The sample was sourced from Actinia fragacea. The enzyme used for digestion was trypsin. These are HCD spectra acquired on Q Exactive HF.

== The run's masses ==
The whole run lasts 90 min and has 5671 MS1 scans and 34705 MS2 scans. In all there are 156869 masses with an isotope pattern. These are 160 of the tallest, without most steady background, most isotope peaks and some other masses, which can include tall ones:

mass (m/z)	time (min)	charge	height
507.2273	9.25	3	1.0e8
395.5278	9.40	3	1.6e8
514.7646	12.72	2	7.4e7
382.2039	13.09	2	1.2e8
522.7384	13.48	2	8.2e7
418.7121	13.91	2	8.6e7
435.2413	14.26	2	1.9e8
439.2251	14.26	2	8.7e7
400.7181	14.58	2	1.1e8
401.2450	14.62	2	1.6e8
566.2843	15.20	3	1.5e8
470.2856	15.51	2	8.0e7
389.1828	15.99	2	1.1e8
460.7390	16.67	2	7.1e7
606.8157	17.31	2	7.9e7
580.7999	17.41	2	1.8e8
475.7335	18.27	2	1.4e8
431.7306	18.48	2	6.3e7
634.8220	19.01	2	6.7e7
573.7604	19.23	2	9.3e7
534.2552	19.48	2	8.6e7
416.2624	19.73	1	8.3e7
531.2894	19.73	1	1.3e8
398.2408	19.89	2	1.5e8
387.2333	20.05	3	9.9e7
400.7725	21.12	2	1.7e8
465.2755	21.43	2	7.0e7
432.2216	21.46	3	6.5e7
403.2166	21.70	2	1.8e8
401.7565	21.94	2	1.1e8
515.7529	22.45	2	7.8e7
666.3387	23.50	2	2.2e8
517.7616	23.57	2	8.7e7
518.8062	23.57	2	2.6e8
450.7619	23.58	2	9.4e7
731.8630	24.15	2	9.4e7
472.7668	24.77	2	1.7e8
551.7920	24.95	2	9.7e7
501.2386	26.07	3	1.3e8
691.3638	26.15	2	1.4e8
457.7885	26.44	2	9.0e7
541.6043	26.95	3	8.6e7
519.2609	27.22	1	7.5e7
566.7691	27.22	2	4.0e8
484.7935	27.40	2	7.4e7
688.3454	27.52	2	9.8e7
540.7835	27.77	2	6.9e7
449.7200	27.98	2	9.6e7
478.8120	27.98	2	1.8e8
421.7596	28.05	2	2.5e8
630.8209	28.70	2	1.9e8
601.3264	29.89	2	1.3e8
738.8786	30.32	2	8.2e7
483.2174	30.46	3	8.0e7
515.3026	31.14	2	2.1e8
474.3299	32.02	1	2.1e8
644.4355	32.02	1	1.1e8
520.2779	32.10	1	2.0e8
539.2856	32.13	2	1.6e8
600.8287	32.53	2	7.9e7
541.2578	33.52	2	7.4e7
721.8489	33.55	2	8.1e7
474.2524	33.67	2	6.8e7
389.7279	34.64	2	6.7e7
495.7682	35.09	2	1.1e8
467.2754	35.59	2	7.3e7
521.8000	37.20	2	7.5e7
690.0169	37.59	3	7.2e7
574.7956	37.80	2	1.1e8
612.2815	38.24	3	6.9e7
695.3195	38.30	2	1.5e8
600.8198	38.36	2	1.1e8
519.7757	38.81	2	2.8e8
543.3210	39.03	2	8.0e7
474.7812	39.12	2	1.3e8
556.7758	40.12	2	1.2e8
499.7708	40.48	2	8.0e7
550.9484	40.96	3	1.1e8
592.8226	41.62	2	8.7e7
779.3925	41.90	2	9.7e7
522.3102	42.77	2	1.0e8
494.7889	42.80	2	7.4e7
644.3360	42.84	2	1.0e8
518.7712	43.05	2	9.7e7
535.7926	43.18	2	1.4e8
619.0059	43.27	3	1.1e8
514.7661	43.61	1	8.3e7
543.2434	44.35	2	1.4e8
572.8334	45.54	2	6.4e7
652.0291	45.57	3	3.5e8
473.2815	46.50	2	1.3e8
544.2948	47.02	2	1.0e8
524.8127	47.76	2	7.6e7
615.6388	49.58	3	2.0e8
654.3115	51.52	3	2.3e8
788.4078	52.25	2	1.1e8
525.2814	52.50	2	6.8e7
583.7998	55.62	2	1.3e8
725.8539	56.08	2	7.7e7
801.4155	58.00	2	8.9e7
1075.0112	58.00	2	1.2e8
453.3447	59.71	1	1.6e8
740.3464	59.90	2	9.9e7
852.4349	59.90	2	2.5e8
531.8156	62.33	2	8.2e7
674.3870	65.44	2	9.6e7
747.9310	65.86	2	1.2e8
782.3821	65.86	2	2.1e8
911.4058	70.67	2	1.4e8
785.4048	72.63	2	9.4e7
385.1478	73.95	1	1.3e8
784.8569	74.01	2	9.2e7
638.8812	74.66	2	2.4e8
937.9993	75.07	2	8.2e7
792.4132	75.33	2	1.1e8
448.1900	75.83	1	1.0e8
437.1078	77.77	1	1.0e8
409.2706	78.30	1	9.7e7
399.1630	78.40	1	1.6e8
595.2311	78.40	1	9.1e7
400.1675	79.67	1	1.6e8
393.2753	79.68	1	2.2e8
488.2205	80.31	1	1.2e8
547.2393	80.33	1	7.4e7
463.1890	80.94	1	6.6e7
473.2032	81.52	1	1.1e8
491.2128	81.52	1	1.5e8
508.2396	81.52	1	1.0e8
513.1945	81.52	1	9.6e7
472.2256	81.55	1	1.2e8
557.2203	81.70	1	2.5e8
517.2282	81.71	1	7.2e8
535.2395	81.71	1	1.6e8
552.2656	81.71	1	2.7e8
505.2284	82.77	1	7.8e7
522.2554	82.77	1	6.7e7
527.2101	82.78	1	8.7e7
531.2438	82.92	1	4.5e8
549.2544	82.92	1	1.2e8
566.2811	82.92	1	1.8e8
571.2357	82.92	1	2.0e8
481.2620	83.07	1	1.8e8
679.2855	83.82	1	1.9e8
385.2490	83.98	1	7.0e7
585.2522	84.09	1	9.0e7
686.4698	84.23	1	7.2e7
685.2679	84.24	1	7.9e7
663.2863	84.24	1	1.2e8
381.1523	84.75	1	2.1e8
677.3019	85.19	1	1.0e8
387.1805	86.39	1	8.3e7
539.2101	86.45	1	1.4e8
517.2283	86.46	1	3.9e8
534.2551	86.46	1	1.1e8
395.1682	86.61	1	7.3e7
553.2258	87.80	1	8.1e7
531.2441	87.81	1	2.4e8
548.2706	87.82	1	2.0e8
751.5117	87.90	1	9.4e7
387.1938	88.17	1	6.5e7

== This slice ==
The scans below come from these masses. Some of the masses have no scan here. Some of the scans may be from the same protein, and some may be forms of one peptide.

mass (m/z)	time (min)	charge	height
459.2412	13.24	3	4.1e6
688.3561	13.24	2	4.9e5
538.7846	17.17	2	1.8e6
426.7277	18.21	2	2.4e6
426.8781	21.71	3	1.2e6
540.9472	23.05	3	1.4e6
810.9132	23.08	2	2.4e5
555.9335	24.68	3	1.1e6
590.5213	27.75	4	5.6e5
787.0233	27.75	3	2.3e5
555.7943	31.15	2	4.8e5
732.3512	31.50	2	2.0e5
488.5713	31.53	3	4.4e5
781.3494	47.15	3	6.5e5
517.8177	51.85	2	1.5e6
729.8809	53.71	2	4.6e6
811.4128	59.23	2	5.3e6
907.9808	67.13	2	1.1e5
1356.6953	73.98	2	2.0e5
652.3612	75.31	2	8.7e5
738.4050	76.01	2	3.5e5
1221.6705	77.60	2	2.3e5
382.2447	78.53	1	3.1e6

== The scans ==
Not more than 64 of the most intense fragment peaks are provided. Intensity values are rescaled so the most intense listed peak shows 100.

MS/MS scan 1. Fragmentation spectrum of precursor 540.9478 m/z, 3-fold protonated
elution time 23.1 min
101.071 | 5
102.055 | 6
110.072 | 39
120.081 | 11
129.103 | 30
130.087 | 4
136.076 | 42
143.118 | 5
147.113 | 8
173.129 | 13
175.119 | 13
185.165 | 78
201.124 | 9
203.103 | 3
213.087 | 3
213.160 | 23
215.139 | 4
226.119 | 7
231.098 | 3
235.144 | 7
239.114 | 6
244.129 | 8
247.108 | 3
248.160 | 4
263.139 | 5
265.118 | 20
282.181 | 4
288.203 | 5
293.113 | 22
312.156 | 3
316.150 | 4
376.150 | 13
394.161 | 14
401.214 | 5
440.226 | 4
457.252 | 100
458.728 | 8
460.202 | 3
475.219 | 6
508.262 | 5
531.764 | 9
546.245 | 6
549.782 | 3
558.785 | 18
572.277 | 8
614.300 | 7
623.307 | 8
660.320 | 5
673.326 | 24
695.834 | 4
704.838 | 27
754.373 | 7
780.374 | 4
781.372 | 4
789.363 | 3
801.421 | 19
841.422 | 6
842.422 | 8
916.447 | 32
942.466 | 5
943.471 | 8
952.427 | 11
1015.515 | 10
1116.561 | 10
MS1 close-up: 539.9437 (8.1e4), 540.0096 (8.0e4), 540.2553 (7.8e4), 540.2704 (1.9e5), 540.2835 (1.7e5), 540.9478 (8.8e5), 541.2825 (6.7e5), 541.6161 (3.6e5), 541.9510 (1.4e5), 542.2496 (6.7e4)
Possible sequences:
  IVYETVDKTDPNAR, probability 99%
Peak assignments:
175.119 → y1
457.252 → y4
572.277 → y5
673.326 → y6
801.421 → y7
401.214 → y7(2+)
916.447 → y8
458.728 → y8(2+)
1015.515 → y9
508.262 → y9(2+)
1116.561 → y10
558.785 → y10(2+)
623.307 → y11(2+)
704.838 → y12(2+)
754.373 → y13(2+)
213.160 → b2
440.226 → y4-NH3
549.782 → y10-H2O(2+)
614.300 → y11-H2O(2+)
695.834 → y12-H2O(2+)
185.165 → a2
173.129 → internal TV-CO
201.124 → internal TV
203.103 → internal ET-CO
213.087 → internal DP
231.098 → internal ET
235.144 → internal VY-CO
244.129 → internal DK
263.139 → internal VY
265.118 → internal YE-CO
293.113 → internal YE
316.150 → internal TVD
376.150 → internal YET-H2O
394.161 → internal YET
460.202 → internal DKTD
102.055 → E immonium
136.076 → Y immonium

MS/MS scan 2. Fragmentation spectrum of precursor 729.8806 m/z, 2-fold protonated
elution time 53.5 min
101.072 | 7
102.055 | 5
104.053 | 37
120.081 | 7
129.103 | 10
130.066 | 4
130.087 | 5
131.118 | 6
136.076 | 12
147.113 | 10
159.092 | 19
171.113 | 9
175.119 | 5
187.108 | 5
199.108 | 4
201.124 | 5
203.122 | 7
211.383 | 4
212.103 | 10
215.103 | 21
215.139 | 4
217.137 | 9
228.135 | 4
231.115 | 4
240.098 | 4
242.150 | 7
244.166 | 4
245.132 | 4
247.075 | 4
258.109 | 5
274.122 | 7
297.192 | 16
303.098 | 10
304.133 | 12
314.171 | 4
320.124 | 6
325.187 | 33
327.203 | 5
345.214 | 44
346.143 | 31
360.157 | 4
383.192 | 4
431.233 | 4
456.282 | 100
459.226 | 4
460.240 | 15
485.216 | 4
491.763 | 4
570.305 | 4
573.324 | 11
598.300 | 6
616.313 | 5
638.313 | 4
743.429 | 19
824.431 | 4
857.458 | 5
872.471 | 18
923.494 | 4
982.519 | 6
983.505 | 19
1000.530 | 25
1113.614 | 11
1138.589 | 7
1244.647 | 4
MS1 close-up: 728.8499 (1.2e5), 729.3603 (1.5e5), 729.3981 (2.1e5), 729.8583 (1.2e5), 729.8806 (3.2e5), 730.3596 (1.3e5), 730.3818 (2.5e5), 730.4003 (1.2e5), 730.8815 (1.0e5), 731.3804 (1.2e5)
Possible sequences:
  VDMIQEGIIDPTK, probability 99%
Peak assignments:
147.113 → y1
345.214 → y3
460.240 → y4
573.324 → y5
743.429 → y7
872.471 → y8
1000.530 → y9
1113.614 → y10
1244.647 → y11
215.103 → b2
346.143 → b3
459.226 → b4
129.103 → y1-H2O
130.087 → y1-NH3
327.203 → y3-H2O
982.519 → y9-H2O
983.505 → y9-NH3
491.763 → y9-H2O(2+)
187.108 → a2
431.233 → a4
171.113 → internal GI
199.108 → internal PT
217.137 → internal MI-CO
240.098 → internal QE-H2O
242.150 → internal IQ
245.132 → internal MI
247.075 → internal DM
258.109 → internal QE
360.157 → internal DMI
101.072 → Q immonium
102.055 → E immonium
104.053 → M immonium

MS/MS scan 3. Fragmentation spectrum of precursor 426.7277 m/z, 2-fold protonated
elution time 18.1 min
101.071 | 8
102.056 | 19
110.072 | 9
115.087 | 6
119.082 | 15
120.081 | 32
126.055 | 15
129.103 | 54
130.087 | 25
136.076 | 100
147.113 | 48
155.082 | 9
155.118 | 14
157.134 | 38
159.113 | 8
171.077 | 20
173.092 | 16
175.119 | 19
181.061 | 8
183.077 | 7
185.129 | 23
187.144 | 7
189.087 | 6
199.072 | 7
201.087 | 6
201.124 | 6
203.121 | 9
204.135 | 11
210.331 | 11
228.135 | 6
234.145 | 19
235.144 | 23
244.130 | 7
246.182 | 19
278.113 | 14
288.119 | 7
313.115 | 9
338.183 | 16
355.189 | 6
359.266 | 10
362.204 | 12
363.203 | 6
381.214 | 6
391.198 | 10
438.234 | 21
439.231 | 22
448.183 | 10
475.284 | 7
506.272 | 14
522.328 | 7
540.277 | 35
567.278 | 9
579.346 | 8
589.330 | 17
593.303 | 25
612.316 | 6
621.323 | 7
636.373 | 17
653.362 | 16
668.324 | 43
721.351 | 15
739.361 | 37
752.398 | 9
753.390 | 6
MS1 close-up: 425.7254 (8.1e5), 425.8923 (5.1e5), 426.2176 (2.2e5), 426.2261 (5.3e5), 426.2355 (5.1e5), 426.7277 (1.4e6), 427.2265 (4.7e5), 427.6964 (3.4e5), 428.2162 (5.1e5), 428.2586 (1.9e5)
Possible sequences:
  IATEGFSK, probability 99%
Peak assignments:
147.113 → y1
234.145 → y2
381.214 → y3
438.234 → y4
567.278 → y5
668.324 → y6
739.361 → y7
185.129 → b2
129.103 → y1-H2O
130.087 → y1-NH3
363.203 → y3-H2O
721.351 → y7-H2O
157.134 → a2
288.119 → internal TEG
102.056 → E immonium
120.081 → F immonium

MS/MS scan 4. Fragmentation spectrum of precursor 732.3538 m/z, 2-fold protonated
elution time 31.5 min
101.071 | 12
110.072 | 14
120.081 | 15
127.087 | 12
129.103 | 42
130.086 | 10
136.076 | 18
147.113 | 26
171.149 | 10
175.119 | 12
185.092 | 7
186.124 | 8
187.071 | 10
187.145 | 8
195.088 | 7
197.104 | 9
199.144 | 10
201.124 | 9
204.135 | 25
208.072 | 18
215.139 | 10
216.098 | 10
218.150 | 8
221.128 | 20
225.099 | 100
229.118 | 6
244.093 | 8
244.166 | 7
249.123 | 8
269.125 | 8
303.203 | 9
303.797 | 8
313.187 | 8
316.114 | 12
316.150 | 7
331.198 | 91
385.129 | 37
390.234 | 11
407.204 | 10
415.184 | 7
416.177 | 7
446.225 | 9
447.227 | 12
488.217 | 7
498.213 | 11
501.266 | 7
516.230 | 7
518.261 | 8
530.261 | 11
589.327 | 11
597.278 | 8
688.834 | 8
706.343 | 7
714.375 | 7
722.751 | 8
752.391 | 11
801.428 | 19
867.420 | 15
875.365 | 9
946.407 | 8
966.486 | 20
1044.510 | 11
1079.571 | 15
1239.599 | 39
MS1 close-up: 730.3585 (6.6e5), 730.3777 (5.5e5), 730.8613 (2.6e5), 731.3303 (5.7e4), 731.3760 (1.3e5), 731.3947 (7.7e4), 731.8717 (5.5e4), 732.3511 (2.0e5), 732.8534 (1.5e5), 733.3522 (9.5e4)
Possible sequences:
  SHC(cam)LVDYAQSVGK, probability 99%
Peak assignments:
147.113 → y1
204.135 → y2
303.203 → y3
390.234 → y4
589.327 → y6
752.391 → y7
867.420 → y8
966.486 → y9
1079.571 → y10
1239.599 → y11
688.834 → y12(2+)
225.099 → b2
385.129 → b3
498.213 → b4
597.278 → b5
875.365 → b7
946.407 → b8
129.103 → y1-H2O
130.086 → y1-NH3
186.124 → y2-H2O
501.266 → y5-NH3
197.104 → a2
216.098 → internal QS
488.217 → internal C(cam)LVD
101.071 → Q immonium
110.072 → H immonium
136.076 → Y immonium

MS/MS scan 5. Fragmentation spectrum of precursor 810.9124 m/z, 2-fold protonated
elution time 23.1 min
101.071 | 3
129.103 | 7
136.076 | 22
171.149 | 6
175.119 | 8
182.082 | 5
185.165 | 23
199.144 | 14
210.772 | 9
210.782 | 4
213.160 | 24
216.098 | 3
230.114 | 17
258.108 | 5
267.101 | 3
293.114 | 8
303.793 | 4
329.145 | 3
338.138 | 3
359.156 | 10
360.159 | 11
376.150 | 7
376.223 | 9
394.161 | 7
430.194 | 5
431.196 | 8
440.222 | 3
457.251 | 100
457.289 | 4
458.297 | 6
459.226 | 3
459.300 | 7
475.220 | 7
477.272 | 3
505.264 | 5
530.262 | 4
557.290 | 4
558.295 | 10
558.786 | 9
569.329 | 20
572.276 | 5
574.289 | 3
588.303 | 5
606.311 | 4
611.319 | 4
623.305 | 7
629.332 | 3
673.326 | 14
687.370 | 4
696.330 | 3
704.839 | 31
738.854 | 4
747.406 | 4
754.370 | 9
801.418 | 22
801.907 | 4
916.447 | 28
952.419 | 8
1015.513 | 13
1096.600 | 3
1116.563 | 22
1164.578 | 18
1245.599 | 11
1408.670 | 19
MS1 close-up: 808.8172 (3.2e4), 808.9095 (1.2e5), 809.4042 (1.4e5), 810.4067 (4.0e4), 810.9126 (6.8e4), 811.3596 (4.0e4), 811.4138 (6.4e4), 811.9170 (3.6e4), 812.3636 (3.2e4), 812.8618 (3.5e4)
The same neutral mass as scan 1, in a different charge state and at about the same time. Recurring here: scan 1's y7, y8, y9, y10, y10(2+), y11(2+), y12(2+) and y13(2+).
Possible sequences:
  IVYETVDKTDPNAR, probability 90%
Peak assignments:
175.119 → y1
457.251 → y4
572.276 → y5
673.326 → y6
801.418 → y7
916.447 → y8
1015.513 → y9
1116.563 → y10
558.786 → y10(2+)
1245.599 → y11
623.305 → y11(2+)
1408.670 → y12
704.839 → y12(2+)
754.370 → y13(2+)
213.160 → b2
376.223 → b3
505.264 → b4
606.311 → b5
1164.578 → b10
440.222 → y4-NH3
696.330 → y12-NH3(2+)
588.303 → b5-H2O
687.370 → b6-H2O
185.165 → a2
477.272 → a4
801.907 → parent-H2O(2+)
293.114 → internal YE
376.150 → internal YET-H2O
394.161 → internal YET
136.076 → Y immonium

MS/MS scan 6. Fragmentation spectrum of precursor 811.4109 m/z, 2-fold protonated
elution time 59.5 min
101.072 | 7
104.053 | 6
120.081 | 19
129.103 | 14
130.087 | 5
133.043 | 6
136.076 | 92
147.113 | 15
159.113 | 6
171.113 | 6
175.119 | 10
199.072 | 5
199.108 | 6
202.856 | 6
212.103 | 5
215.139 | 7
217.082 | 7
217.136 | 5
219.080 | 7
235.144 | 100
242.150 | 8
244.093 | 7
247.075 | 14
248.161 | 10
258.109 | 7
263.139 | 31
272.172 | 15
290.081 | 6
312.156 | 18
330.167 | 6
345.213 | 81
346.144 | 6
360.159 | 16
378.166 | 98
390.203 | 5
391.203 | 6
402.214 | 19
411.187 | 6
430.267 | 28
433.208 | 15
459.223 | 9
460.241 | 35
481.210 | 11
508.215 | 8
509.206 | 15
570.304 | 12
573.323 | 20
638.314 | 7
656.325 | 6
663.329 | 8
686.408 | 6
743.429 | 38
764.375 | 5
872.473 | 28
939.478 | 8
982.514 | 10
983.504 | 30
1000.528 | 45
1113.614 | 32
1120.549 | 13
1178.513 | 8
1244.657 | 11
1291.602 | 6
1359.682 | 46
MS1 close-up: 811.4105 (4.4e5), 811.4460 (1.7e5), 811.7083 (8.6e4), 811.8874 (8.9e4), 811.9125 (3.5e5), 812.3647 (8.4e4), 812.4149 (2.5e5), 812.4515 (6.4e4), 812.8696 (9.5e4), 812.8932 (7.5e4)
Compared with scan 2, the neutral mass is about 163.06 Da heavier. Recurring here: that scan's y3, y4, y5, y7, y8, y9, y10 and y11. Shifted by that mass: that scan's b2 to 378.166 (b3 here), b3 to 509.206 (b4 here).
Possible sequences:
  YVDMIQEGIIDPTK, probability 99%
Peak assignments:
147.113 → y1
248.161 → y2
345.213 → y3
460.241 → y4
573.323 → y5
686.408 → y6
743.429 → y7
872.473 → y8
1000.528 → y9
1113.614 → y10
1244.657 → y11
1359.682 → y12
263.139 → b2
378.166 → b3
509.206 → b4
129.103 → y1-H2O
130.087 → y1-NH3
982.514 → y9-H2O
983.504 → y9-NH3
360.159 → b3-H2O
235.144 → a2
481.210 → a4
171.113 → internal GI
199.108 → internal PT
219.080 → internal DM-CO
242.150 → internal IQ
247.075 → internal DM
258.109 → internal QE
346.144 → internal VDM
101.072 → Q immonium
104.053 → M immonium
136.076 → Y immonium

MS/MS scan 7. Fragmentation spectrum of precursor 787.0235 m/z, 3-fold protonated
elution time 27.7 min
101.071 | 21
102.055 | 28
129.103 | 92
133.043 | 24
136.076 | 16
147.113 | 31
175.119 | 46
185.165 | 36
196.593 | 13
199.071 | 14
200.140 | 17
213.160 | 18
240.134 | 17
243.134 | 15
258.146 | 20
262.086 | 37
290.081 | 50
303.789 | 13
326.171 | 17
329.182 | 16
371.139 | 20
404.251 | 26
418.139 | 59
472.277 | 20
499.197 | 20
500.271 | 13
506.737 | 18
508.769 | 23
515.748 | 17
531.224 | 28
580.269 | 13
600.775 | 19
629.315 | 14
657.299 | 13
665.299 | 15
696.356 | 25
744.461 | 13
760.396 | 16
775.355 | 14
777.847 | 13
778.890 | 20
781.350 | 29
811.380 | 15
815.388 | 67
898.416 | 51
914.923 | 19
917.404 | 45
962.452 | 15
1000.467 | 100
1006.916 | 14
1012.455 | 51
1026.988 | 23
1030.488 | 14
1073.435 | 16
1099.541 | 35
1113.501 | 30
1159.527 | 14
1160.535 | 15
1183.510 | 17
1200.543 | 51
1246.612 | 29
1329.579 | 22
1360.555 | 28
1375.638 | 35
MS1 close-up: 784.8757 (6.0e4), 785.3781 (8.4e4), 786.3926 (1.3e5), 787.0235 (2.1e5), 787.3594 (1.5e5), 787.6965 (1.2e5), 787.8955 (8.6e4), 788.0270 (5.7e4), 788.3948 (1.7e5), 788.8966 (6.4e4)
Possible sequences:
  C(cam)EQIKEELESTNSDYEKEK, probability 99%
Peak assignments:
147.113 → y1
404.251 → y3
696.356 → y5
811.380 → y6
898.416 → y7
1012.455 → y8
506.737 → y8(2+)
1113.501 → y9
1200.543 → y10
600.775 → y10(2+)
1329.579 → y11
665.299 → y11(2+)
914.923 → y15(2+)
290.081 → b2
418.139 → b3
531.224 → b4
917.404 → b7
1030.488 → b8
515.748 → b8(2+)
1159.527 → b9
580.269 → b9(2+)
129.103 → y1-H2O
258.146 → y2-H2O
1183.510 → y10-NH3
777.847 → y13-NH3(2+)
962.452 → y16-H2O(2+)
1026.988 → y17-NH3(2+)
133.043 → a1
262.086 → a2
781.350 → parent-NH3(3+)
243.134 → internal EL
500.271 → internal IKEE
101.071 → Q immonium
102.055 → E immonium
136.076 → Y immonium
1160.535 → b9 iso1

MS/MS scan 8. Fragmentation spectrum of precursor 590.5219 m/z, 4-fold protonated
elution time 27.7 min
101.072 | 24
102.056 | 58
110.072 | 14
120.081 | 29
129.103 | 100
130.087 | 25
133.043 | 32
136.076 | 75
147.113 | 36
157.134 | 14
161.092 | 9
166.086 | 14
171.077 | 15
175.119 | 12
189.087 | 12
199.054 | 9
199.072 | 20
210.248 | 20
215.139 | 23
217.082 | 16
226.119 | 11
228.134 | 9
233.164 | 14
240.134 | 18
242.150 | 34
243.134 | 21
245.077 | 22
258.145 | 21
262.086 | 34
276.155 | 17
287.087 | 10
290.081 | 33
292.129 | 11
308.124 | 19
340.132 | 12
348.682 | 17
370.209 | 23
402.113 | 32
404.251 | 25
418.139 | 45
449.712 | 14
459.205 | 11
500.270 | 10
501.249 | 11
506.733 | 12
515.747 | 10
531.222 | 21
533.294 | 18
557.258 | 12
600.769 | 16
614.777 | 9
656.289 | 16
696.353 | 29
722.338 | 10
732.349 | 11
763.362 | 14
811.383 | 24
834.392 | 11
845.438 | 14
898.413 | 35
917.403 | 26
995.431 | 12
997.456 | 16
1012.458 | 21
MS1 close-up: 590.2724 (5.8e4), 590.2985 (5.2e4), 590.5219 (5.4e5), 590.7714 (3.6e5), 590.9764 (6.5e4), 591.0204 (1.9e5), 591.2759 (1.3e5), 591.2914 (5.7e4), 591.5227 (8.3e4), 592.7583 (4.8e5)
The same neutral mass as scan 7, in a different charge state and at about the same time. Shared peaks include scan 7's y1, y3, y5, y6, y7, y8, y8(2+) and y10(2+).
Possible sequences:
  C(cam)EQIKEELESTNSDYEKEK, probability 99%
Peak assignments:
147.113 → y1
276.155 → y2
404.251 → y3
533.294 → y4
696.353 → y5
348.682 → y5(2+)
811.383 → y6
898.413 → y7
449.712 → y7(2+)
1012.458 → y8
506.733 → y8(2+)
557.258 → y9(2+)
600.769 → y10(2+)
290.081 → b2
418.139 → b3
531.222 → b4
917.403 → b7
459.205 → b7(2+)
515.747 → b8(2+)
129.103 → y1-H2O
130.087 → y1-NH3
258.145 → y2-H2O
995.431 → y8-NH3
656.289 → y11-H2O(2+)
614.777 → b10-H2O(2+)
133.043 → a1
262.086 → a2
161.092 → internal ST-CO
171.077 → internal ST-H2O
189.087 → internal ST
199.072 → internal ES-H2O
215.139 → internal EL-CO
217.082 → internal ES
242.150 → internal QI
243.134 → internal EL
500.270 → internal IKEE
101.072 → Q immonium
102.056 → E immonium
136.076 → Y immonium

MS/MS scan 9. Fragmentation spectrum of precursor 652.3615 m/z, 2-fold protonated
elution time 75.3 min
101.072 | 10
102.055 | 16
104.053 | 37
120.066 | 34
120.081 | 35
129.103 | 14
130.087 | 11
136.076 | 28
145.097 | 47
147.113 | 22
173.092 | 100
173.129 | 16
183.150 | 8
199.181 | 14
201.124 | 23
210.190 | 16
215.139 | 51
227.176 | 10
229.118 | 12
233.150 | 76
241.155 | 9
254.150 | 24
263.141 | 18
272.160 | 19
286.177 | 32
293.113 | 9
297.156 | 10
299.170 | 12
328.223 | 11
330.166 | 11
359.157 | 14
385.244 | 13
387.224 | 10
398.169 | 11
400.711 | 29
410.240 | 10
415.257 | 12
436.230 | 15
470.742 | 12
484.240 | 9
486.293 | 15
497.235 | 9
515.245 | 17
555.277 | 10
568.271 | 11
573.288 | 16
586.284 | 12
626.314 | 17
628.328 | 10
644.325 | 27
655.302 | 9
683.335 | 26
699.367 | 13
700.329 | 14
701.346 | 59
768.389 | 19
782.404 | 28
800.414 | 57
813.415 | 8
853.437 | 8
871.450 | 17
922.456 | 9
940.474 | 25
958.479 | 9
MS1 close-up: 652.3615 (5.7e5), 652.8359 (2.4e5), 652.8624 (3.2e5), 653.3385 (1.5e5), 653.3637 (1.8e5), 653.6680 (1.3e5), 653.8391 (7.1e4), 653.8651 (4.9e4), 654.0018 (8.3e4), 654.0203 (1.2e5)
Possible sequences:
  TAITDAAGVASLLT, probability 99%
Peak assignments:
120.066 → y1
233.150 → y2
173.092 → b2
286.177 → b3
387.224 → b4
573.288 → b6
644.325 → b7
701.346 → b8
800.414 → b9
871.450 → b10
958.479 → b11
102.055 → y1-H2O
215.139 → y2-H2O
328.223 → y3-H2O
415.257 → y4-H2O
486.293 → y5-H2O
484.240 → b5-H2O
555.277 → b6-H2O
626.314 → b7-H2O
683.335 → b8-H2O
782.404 → b9-H2O
853.437 → b10-H2O
940.474 → b11-H2O
145.097 → a2
173.129 → internal SL-CO
199.181 → internal LL-CO
201.124 → internal SL
227.176 → internal LL
254.150 → internal ASL-H2O
272.160 → internal ASL
299.170 → internal AAGV
330.166 → internal ITD
359.157 → internal TDAA
385.244 → internal ASLL

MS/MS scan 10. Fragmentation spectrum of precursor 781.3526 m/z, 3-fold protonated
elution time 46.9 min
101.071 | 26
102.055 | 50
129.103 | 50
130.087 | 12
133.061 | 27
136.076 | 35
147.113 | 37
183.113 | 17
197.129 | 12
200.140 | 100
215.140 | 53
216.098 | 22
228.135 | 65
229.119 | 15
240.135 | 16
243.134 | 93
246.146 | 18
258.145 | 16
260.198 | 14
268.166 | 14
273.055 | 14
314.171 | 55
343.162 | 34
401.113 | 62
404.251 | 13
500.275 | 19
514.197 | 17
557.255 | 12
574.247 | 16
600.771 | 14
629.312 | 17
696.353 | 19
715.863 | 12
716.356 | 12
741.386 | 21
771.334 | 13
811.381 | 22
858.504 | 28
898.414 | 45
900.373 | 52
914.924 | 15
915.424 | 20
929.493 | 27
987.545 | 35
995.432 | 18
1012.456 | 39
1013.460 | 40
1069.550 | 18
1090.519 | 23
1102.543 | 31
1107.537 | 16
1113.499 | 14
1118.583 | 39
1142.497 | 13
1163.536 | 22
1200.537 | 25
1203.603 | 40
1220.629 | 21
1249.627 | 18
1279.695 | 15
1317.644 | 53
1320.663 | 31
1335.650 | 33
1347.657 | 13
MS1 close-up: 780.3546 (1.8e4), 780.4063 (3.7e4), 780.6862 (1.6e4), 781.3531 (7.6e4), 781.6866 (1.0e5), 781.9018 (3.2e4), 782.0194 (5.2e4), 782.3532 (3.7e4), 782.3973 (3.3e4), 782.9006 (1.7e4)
Compared with scan 7, this peptide measures about 17.01 Da lighter. The peaks in common include scan 7's y5, y6, y7, y8, y9, y10, y10(2+) and y15(2+). Moved by the same mass: that scan's b7 to 900.373, b8 to 1013.460, b9 to 1142.497.
Possible sequences:
  C(pyrocam)EQIKEELESTNSDYEKEK, probability 75%
Peak assignments:
147.113 → y1
404.251 → y3
696.353 → y5
811.381 → y6
898.414 → y7
1012.456 → y8
1113.499 → y9
557.255 → y9(2+)
1200.537 → y10
600.771 → y10(2+)
914.924 → y15(2+)
273.055 → b2
401.113 → b3
514.197 → b4
771.334 → b6
900.373 → b7
1013.460 → b8
1142.497 → b9
129.103 → y1-H2O
130.087 → y1-NH3
258.145 → y2-H2O
500.275 → internal IKEE
101.071 → Q immonium
102.055 → E immonium
136.076 → Y immonium
915.424 → y15(2+) iso1

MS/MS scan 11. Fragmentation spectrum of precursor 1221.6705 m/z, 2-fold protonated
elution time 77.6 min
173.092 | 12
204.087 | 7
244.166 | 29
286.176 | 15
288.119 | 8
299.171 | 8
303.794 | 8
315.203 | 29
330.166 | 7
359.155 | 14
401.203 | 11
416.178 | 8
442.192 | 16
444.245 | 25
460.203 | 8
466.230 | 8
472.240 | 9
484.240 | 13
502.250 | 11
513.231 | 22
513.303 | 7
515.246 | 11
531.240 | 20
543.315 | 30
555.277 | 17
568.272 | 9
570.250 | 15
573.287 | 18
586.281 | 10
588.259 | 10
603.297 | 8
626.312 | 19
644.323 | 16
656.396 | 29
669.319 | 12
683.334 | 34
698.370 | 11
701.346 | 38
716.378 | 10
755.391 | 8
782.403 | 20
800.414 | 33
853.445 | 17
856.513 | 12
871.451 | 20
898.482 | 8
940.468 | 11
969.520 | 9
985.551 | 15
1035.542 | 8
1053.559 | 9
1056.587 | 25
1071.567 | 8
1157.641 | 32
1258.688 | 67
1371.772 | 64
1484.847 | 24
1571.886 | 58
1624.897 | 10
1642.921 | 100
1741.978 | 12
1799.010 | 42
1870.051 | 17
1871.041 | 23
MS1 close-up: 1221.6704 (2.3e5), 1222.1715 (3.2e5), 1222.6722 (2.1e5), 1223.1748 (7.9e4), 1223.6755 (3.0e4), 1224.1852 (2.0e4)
Relative to scan 9, this peptide measures about 1138.62 Da heavier. Shared peaks include scan 9's b2, b3, b6, b7, b8, b9 and b10. Moved by the same mass: scan 9's y1 to 1258.688 (y12 here), y2 to 1371.772 (y13 here).
Possible sequences:
  TAITDAAGVASLLTTAETVIVEAPK, probability 98%
Peak assignments:
244.166 → y2
315.203 → y3
444.245 → y4
543.315 → y5
656.396 → y6
856.513 → y8
985.551 → y9
1056.587 → y10
1157.641 → y11
1258.688 → y12
1371.772 → y13
1484.847 → y14
1571.886 → y15
1642.921 → y16
1741.978 → y17
1799.010 → y18
1870.051 → y19
173.092 → b2
286.176 → b3
502.250 → b5
573.287 → b6
644.323 → b7
701.346 → b8
800.414 → b9
871.451 → b10
1071.567 → b12
484.240 → b5-H2O
555.277 → b6-H2O
626.312 → b7-H2O
683.334 → b8-H2O
782.403 → b9-H2O
853.445 → b10-H2O
940.468 → b11-H2O
1053.559 → b12-H2O
288.119 → internal TDA
299.171 → internal AAGV
330.166 → internal ITD
359.155 → internal TDAA
401.203 → internal AITD
1871.041 → y19 iso1

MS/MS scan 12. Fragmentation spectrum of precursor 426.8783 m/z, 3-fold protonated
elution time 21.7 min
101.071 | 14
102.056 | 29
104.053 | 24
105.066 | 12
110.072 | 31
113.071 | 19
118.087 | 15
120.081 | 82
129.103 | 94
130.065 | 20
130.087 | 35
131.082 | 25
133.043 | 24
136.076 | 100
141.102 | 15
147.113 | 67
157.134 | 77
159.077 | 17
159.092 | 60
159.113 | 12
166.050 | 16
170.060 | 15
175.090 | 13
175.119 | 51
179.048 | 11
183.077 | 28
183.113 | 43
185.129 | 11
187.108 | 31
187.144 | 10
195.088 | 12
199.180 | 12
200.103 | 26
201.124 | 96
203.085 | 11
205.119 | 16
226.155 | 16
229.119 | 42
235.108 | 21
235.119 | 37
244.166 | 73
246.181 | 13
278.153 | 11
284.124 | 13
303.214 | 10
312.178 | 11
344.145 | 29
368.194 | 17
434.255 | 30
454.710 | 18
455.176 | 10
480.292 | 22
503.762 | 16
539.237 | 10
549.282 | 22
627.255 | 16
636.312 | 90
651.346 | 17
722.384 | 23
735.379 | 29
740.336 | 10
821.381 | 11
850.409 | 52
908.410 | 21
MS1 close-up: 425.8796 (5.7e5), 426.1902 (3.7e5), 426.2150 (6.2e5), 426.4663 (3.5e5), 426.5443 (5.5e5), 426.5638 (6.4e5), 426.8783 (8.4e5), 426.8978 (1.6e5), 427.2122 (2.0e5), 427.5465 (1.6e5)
Possible sequences:
  AQDLDVSDMKR via the M+1 peak, probability 99%
Peak assignments:
175.119 → y1
303.214 → y2
434.255 → y3
549.282 → y4
636.312 → y5
735.379 → y6
368.194 → y6(2+)
850.409 → y7
200.103 → b2
183.077 → b2-NH3
344.145 → internal DLD
101.071 → Q immonium
104.053 → M immonium

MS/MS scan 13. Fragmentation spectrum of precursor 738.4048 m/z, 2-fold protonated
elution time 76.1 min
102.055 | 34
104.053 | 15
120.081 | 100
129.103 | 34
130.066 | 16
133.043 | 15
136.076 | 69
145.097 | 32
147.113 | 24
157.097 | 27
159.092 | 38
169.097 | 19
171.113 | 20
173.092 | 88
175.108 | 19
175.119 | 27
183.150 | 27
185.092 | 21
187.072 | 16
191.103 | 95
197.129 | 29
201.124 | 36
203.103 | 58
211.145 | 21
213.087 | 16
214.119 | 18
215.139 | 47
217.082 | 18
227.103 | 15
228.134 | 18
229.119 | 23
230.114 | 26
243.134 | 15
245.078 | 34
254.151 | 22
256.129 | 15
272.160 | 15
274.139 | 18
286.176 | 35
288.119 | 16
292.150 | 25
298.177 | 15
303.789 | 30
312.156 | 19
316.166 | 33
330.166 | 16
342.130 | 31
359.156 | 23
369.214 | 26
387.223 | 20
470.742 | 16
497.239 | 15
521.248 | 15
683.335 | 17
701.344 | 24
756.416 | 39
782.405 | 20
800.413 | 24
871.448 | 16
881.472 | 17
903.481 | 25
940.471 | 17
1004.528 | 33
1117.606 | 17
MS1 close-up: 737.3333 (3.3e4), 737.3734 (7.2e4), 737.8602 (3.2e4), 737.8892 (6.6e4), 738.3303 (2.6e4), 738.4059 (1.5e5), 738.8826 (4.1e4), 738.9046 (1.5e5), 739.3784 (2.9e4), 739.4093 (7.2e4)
Against scan 9, the neutral mass is about 172.09 Da heavier. The peaks in common include that scan's b2, b3, b4, b8, b9 and b10. Moved by the same mass: that scan's y1 to 292.150 (y3 here).
Possible sequences:
  TAITDAAGVASLLTTA, probability 99%
Peak assignments:
191.103 → y2
292.150 → y3
173.092 → b2
286.176 → b3
387.223 → b4
701.344 → b8
800.413 → b9
871.448 → b10
274.139 → y3-H2O
369.214 → b4-H2O
683.335 → b8-H2O
782.405 → b9-H2O
940.471 → b11-H2O
145.097 → a2
228.134 → internal AGV
254.151 → internal ASL-H2O
272.160 → internal ASL
288.119 → internal TDA
312.156 → internal ITD-H2O
330.166 → internal ITD
359.156 → internal TDAA

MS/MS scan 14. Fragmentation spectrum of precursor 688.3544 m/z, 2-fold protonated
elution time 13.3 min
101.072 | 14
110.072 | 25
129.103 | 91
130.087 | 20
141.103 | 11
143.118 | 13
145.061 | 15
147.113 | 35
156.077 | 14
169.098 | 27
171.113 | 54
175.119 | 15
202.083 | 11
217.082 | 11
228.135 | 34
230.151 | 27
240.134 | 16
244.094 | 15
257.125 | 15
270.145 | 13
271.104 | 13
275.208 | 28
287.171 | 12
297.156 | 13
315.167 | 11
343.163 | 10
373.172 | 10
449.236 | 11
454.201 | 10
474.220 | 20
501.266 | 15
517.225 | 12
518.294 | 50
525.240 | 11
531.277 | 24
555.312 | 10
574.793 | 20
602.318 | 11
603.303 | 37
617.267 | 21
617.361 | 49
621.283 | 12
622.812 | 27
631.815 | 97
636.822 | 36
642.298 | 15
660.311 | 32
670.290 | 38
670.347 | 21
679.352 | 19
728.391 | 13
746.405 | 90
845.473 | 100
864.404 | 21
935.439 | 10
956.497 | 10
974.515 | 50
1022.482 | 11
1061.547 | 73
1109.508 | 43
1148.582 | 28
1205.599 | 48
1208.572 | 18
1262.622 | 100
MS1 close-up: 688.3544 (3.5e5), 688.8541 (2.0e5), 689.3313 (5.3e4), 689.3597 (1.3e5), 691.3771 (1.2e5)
Possible sequences:
  IGGSSEVEVNEKK, probability 90%
Peak assignments:
147.113 → y1
275.208 → y2
518.294 → y4
617.361 → y5
746.405 → y6
845.473 → y7
974.515 → y8
1061.547 → y9
531.277 → y9(2+)
1148.582 → y10
574.793 → y10(2+)
1205.599 → y11
603.303 → y11(2+)
1262.622 → y12
631.815 → y12(2+)
171.113 → b2
228.135 → b3
315.167 → b4
129.103 → y1-H2O
130.087 → y1-NH3
501.266 → y4-NH3
728.391 → y6-H2O
956.497 → y8-H2O
622.812 → y12-H2O(2+)
297.156 → b4-H2O
143.118 → a2
287.171 → a4
679.352 → parent-H2O(2+)
145.061 → internal GS
202.083 → internal GGS
217.082 → internal SE
244.094 → internal NE
343.163 → internal EVN

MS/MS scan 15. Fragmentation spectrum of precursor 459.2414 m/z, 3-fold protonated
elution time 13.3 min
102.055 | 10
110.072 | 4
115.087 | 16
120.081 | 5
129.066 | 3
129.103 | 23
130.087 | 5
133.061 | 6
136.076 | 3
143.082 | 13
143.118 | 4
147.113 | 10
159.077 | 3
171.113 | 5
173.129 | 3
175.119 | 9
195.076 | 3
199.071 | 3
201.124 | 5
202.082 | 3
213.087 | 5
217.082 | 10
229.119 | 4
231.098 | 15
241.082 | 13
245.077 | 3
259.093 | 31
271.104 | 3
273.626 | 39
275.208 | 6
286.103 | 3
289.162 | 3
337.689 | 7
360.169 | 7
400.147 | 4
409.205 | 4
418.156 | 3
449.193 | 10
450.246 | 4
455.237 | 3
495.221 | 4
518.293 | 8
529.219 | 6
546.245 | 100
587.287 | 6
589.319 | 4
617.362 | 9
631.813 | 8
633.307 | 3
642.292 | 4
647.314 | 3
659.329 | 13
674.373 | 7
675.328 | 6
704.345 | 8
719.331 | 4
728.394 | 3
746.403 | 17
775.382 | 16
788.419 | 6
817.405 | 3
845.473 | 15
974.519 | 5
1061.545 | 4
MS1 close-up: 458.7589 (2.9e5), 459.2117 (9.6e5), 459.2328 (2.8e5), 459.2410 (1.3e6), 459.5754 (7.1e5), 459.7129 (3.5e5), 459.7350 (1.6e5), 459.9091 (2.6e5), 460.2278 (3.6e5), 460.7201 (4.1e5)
The same neutral mass as scan 14, at another charge and at about the same time. The peaks in common include that scan's y2, y4, y5, y6, y7, y8, y9 and y12(2+).
Possible sequences:
  IGGSSEVEVNEKK, probability 99%
Peak assignments:
147.113 → y1
275.208 → y2
518.293 → y4
617.362 → y5
746.403 → y6
845.473 → y7
974.519 → y8
1061.545 → y9
631.813 → y12(2+)
171.113 → b2
129.103 → y1-H2O
130.087 → y1-NH3
728.394 → y6-H2O
143.118 → a2
102.055 → E immonium

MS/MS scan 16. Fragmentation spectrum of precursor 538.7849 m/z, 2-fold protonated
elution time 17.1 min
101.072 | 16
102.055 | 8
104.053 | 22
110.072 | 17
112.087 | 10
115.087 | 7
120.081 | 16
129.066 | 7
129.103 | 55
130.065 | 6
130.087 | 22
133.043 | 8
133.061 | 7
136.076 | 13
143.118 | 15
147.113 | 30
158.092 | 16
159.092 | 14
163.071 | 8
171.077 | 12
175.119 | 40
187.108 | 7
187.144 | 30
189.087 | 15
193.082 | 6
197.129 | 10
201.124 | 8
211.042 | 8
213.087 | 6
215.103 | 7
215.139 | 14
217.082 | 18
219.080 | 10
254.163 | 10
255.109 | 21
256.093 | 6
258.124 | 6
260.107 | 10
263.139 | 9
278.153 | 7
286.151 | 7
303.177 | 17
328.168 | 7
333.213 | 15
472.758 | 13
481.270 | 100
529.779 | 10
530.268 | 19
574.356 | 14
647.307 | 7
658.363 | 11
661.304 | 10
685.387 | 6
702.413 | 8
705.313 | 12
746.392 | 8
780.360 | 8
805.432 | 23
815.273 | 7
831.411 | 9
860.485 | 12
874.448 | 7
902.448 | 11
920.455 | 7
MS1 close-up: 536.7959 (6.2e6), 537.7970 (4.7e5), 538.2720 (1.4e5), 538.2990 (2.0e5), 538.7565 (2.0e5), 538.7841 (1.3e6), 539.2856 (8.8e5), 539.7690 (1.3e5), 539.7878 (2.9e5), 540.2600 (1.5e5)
Possible sequences:
  DRFQNIGAR, probability 99%
Peak assignments:
175.119 → y1
303.177 → y3
658.363 → y6
805.432 → y7
481.270 → y8(2+)
661.304 → b5
831.411 → b7
902.448 → b8
158.092 → y1-NH3
286.151 → y3-NH3
472.758 → y8-NH3(2+)
255.109 → b2-NH3
874.448 → a8
529.779 → parent-H2O(2+)
530.268 → parent-NH3(2+)
101.072 → Q immonium
112.087 → R-NH3 immonium
120.081 → F immonium

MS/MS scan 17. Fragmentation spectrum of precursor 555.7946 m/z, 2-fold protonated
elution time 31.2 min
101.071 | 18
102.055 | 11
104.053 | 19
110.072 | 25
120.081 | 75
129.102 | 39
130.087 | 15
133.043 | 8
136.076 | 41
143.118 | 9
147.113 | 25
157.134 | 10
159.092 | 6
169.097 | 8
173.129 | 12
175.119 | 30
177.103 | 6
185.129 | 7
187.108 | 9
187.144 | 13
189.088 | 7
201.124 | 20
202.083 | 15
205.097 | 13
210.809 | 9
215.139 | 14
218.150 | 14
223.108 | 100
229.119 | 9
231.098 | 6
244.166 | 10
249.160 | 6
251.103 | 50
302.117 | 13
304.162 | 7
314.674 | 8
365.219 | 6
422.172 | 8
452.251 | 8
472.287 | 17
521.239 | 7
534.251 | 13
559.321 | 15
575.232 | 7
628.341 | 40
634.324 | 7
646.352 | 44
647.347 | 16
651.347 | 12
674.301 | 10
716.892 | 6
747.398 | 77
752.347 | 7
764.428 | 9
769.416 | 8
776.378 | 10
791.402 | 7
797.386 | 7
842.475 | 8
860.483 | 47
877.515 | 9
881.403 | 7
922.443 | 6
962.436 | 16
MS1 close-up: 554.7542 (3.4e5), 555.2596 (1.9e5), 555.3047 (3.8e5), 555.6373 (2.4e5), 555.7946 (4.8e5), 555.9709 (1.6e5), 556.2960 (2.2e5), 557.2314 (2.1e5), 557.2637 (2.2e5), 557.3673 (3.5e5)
Possible sequences:
  YSLTSVGGAQK, probability 95%
Peak assignments:
147.113 → y1
559.321 → y6
646.352 → y7
747.398 → y8
860.483 → y9
251.103 → b2
129.102 → y1-H2O
130.087 → y1-NH3
628.341 → y7-H2O
314.674 → y7-H2O(2+)
842.475 → y9-H2O
534.251 → b5-H2O
223.108 → a2
169.097 → internal SV-H2O
173.129 → internal SL-CO
187.108 → internal SV
187.144 → internal LT-CO
189.088 → internal TS
201.124 → internal SL
215.139 → internal LT
101.071 → Q immonium
136.076 → Y immonium

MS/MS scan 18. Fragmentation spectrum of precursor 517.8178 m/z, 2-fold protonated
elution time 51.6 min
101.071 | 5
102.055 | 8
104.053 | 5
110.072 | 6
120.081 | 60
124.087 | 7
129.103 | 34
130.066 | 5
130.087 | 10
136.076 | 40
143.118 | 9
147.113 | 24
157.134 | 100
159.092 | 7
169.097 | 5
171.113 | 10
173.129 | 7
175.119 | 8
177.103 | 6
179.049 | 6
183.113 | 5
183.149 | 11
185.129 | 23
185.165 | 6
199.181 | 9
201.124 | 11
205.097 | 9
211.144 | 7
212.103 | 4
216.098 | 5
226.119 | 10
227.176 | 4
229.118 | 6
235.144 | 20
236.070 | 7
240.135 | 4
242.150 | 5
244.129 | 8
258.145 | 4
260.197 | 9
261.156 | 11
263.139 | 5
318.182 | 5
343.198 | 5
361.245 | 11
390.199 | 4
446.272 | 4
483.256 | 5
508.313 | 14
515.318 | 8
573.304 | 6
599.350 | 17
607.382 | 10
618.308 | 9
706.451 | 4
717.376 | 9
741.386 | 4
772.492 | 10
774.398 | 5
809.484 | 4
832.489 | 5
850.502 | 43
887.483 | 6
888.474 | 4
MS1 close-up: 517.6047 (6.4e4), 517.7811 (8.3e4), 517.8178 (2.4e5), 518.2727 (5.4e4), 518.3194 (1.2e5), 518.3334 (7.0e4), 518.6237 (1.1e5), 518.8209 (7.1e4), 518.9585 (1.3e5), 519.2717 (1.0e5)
Possible sequences:
  AIGSVVFTIK, probability 99%
Peak assignments:
147.113 → y1
260.197 → y2
361.245 → y3
508.313 → y4
607.382 → y5
706.451 → y6
850.502 → y8
185.129 → b2
242.150 → b3
129.103 → y1-H2O
130.087 → y1-NH3
832.489 → y8-H2O
157.134 → a2
143.118 → internal IG-CO
171.113 → internal IG
226.119 → internal GSV-H2O
240.135 → internal IGS-H2O
244.129 → internal GSV
258.145 → internal IGS
343.198 → internal GSVV
120.081 → F immonium

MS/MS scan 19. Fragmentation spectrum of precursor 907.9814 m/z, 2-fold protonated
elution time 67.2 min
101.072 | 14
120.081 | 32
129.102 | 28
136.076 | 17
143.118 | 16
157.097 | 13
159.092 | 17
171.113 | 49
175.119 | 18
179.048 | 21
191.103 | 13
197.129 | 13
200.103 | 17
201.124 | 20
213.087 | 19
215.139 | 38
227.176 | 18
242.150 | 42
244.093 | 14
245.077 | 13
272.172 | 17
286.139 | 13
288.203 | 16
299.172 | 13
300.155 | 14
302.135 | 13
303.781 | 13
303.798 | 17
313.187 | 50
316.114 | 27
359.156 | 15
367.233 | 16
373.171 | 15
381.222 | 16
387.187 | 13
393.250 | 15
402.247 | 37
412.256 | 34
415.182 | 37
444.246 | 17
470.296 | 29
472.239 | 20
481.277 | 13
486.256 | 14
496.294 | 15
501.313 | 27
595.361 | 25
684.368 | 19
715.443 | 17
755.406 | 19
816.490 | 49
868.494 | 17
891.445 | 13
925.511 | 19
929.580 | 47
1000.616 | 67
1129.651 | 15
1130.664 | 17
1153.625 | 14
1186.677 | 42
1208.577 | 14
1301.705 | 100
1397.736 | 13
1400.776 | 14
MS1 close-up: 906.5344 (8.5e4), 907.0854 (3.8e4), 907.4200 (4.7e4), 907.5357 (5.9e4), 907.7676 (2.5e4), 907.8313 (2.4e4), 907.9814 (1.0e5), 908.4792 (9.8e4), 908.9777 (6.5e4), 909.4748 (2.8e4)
Possible sequences:
  VAEDVDGEALTTLVLNR, probability 99%
Peak assignments:
175.119 → y1
402.247 → y3
501.313 → y4
715.443 → y6
816.490 → y7
929.580 → y8
1000.616 → y9
1129.651 → y10
1186.677 → y11
1301.705 → y12
1400.776 → y13
171.113 → b2
300.155 → b3
415.182 → b4
143.118 → a2
387.187 → a4
316.114 → internal AED
1130.664 → y10 iso1

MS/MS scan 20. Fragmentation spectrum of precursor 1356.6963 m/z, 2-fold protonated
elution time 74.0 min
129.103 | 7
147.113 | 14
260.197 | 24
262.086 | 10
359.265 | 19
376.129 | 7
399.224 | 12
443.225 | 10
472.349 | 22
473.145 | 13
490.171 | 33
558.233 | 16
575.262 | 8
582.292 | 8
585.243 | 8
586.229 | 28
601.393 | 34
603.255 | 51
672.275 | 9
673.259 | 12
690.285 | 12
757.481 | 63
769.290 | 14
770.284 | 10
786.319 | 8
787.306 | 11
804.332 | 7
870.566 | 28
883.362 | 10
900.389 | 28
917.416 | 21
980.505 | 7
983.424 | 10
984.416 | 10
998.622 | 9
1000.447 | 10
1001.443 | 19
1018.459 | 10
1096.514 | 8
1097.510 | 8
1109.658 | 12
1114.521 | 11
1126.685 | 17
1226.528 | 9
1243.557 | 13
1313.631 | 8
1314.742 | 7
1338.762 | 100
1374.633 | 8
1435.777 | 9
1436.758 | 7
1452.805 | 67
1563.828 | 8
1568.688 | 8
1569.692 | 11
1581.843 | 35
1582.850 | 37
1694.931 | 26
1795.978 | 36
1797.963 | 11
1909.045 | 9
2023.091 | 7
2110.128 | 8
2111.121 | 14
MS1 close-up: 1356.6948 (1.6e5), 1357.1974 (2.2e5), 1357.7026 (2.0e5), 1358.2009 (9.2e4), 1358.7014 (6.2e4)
Possible sequences:
  C(cam)TNNLTNLTLDNPDQQIGVELVIK, probability 99%
Peak assignments:
147.113 → y1
260.197 → y2
359.265 → y3
472.349 → y4
601.393 → y5
757.481 → y7
870.566 → y8
998.622 → y9
1126.685 → y10
1338.762 → y12
1452.805 → y13
2110.128 → y19
262.086 → b2
376.129 → b3
490.171 → b4
603.255 → b5
1374.633 → b12
129.103 → y1-H2O
1109.658 → y10-NH3
1435.777 → y13-NH3
473.145 → b4-NH3
585.243 → b5-H2O
586.229 → b5-NH3
1243.557 → b11-NH3
1568.688 → b14-H2O
1569.692 → b14-NH3
575.262 → a5
399.224 → internal IGVE
443.225 → internal TNNL
582.292 → internal PDQQI
2111.121 → y19 iso1

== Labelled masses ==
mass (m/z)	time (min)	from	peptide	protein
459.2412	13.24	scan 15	IGGSSEVEVNEKK	60 kDa heat shock protein, mitochondrial-like (A0A6P8HZE9)
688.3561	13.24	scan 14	IGGSSEVEVNEKK	60 kDa heat shock protein, mitochondrial-like (A0A6P8HZE9)
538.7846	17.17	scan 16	DRFQNIGAR	60 kDa heat shock protein, mitochondrial-like (A0A6P8HZE9)
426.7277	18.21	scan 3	IATEGFSK	60 kDa heat shock protein, mitochondrial-like (A0A6P8HZE9)
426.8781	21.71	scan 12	AQDLDVSDMKR via the M+1 peak	Uncharacterized protein LOC116293369 (A0A6P8HJT9)
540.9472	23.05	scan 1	IVYETVDKTDPNAR	Uncharacterized protein LOC116293369 (A0A6P8HJT9)
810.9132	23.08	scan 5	IVYETVDKTDPNAR	Uncharacterized protein LOC116293369 (A0A6P8HJT9)
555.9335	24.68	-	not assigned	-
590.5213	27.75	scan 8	C(cam)EQIKEELESTNSDYEKEK	60 kDa heat shock protein, mitochondrial-like (A0A6P8HZE9)
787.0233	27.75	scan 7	C(cam)EQIKEELESTNSDYEKEK	60 kDa heat shock protein, mitochondrial-like (A0A6P8HZE9)
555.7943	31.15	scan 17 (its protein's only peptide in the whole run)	YSLTSVGGAQK	Translin-associated factor X-interacting protein 1-like (A0A6P8I067) (rests on one peptide)
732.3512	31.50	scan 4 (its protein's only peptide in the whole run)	SHC(cam)LVDYAQSVGK	Uncharacterized protein LOC116296472 (A0A6P8I5T8) (rests on one peptide)
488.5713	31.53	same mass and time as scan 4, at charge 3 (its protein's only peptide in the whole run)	SHC(cam)LVDYAQSVGK	Uncharacterized protein LOC116296472 (A0A6P8I5T8) (rests on one peptide)
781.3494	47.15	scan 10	C(pyrocam)EQIKEELESTNSDYEKEK (uncertain)	60 kDa heat shock protein, mitochondrial-like (A0A6P8HZE9), if the peptide is right
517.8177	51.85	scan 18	AIGSVVFTIK	Uncharacterized protein LOC116306472 isoform X1 (A0A6P8J2W0)
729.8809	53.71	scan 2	VDMIQEGIIDPTK	60 kDa heat shock protein, mitochondrial-like (A0A6P8HZE9)
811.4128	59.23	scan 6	YVDMIQEGIIDPTK	60 kDa heat shock protein, mitochondrial-like (A0A6P8HZE9)
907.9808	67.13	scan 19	VAEDVDGEALTTLVLNR	60 kDa heat shock protein, mitochondrial-like (A0A6P8HZE9)
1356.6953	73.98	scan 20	C(cam)TNNLTNLTLDNPDQQIGVELVIK	60 kDa heat shock protein, mitochondrial-like (A0A6P8HZE9)
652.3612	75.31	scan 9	TAITDAAGVASLLT	60 kDa heat shock protein, mitochondrial-like (A0A6P8HZE9)
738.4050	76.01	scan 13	TAITDAAGVASLLTTA	60 kDa heat shock protein, mitochondrial-like (A0A6P8HZE9)
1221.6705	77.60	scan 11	TAITDAAGVASLLTTAETVIVEAPK	60 kDa heat shock protein, mitochondrial-like (A0A6P8HZE9)
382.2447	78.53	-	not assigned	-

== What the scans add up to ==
- Scans 1, 5 and 12: 2 peptides of Uncharacterized protein LOC116293369 (LOC116293369, A0A6P8HJT9, Actinia tenebrosa). These scans cover residues 5-18 and 116-126 of its 436 residues.
- Scans 2, 3, 6, 7, 8, 9, 11, 13, 14, 15, 16, 19 and 20: 11 peptides of 60 kDa heat shock protein, mitochondrial-like (LOC116296731, A0A6P8HZE9, Actinia tenebrosa). These scans cover residues 97-105, 132-139, 283-299, 380-398, 415-427, 456-479, 519-532 and 536-560 of its 585 residues. Scan 10 may belong here too.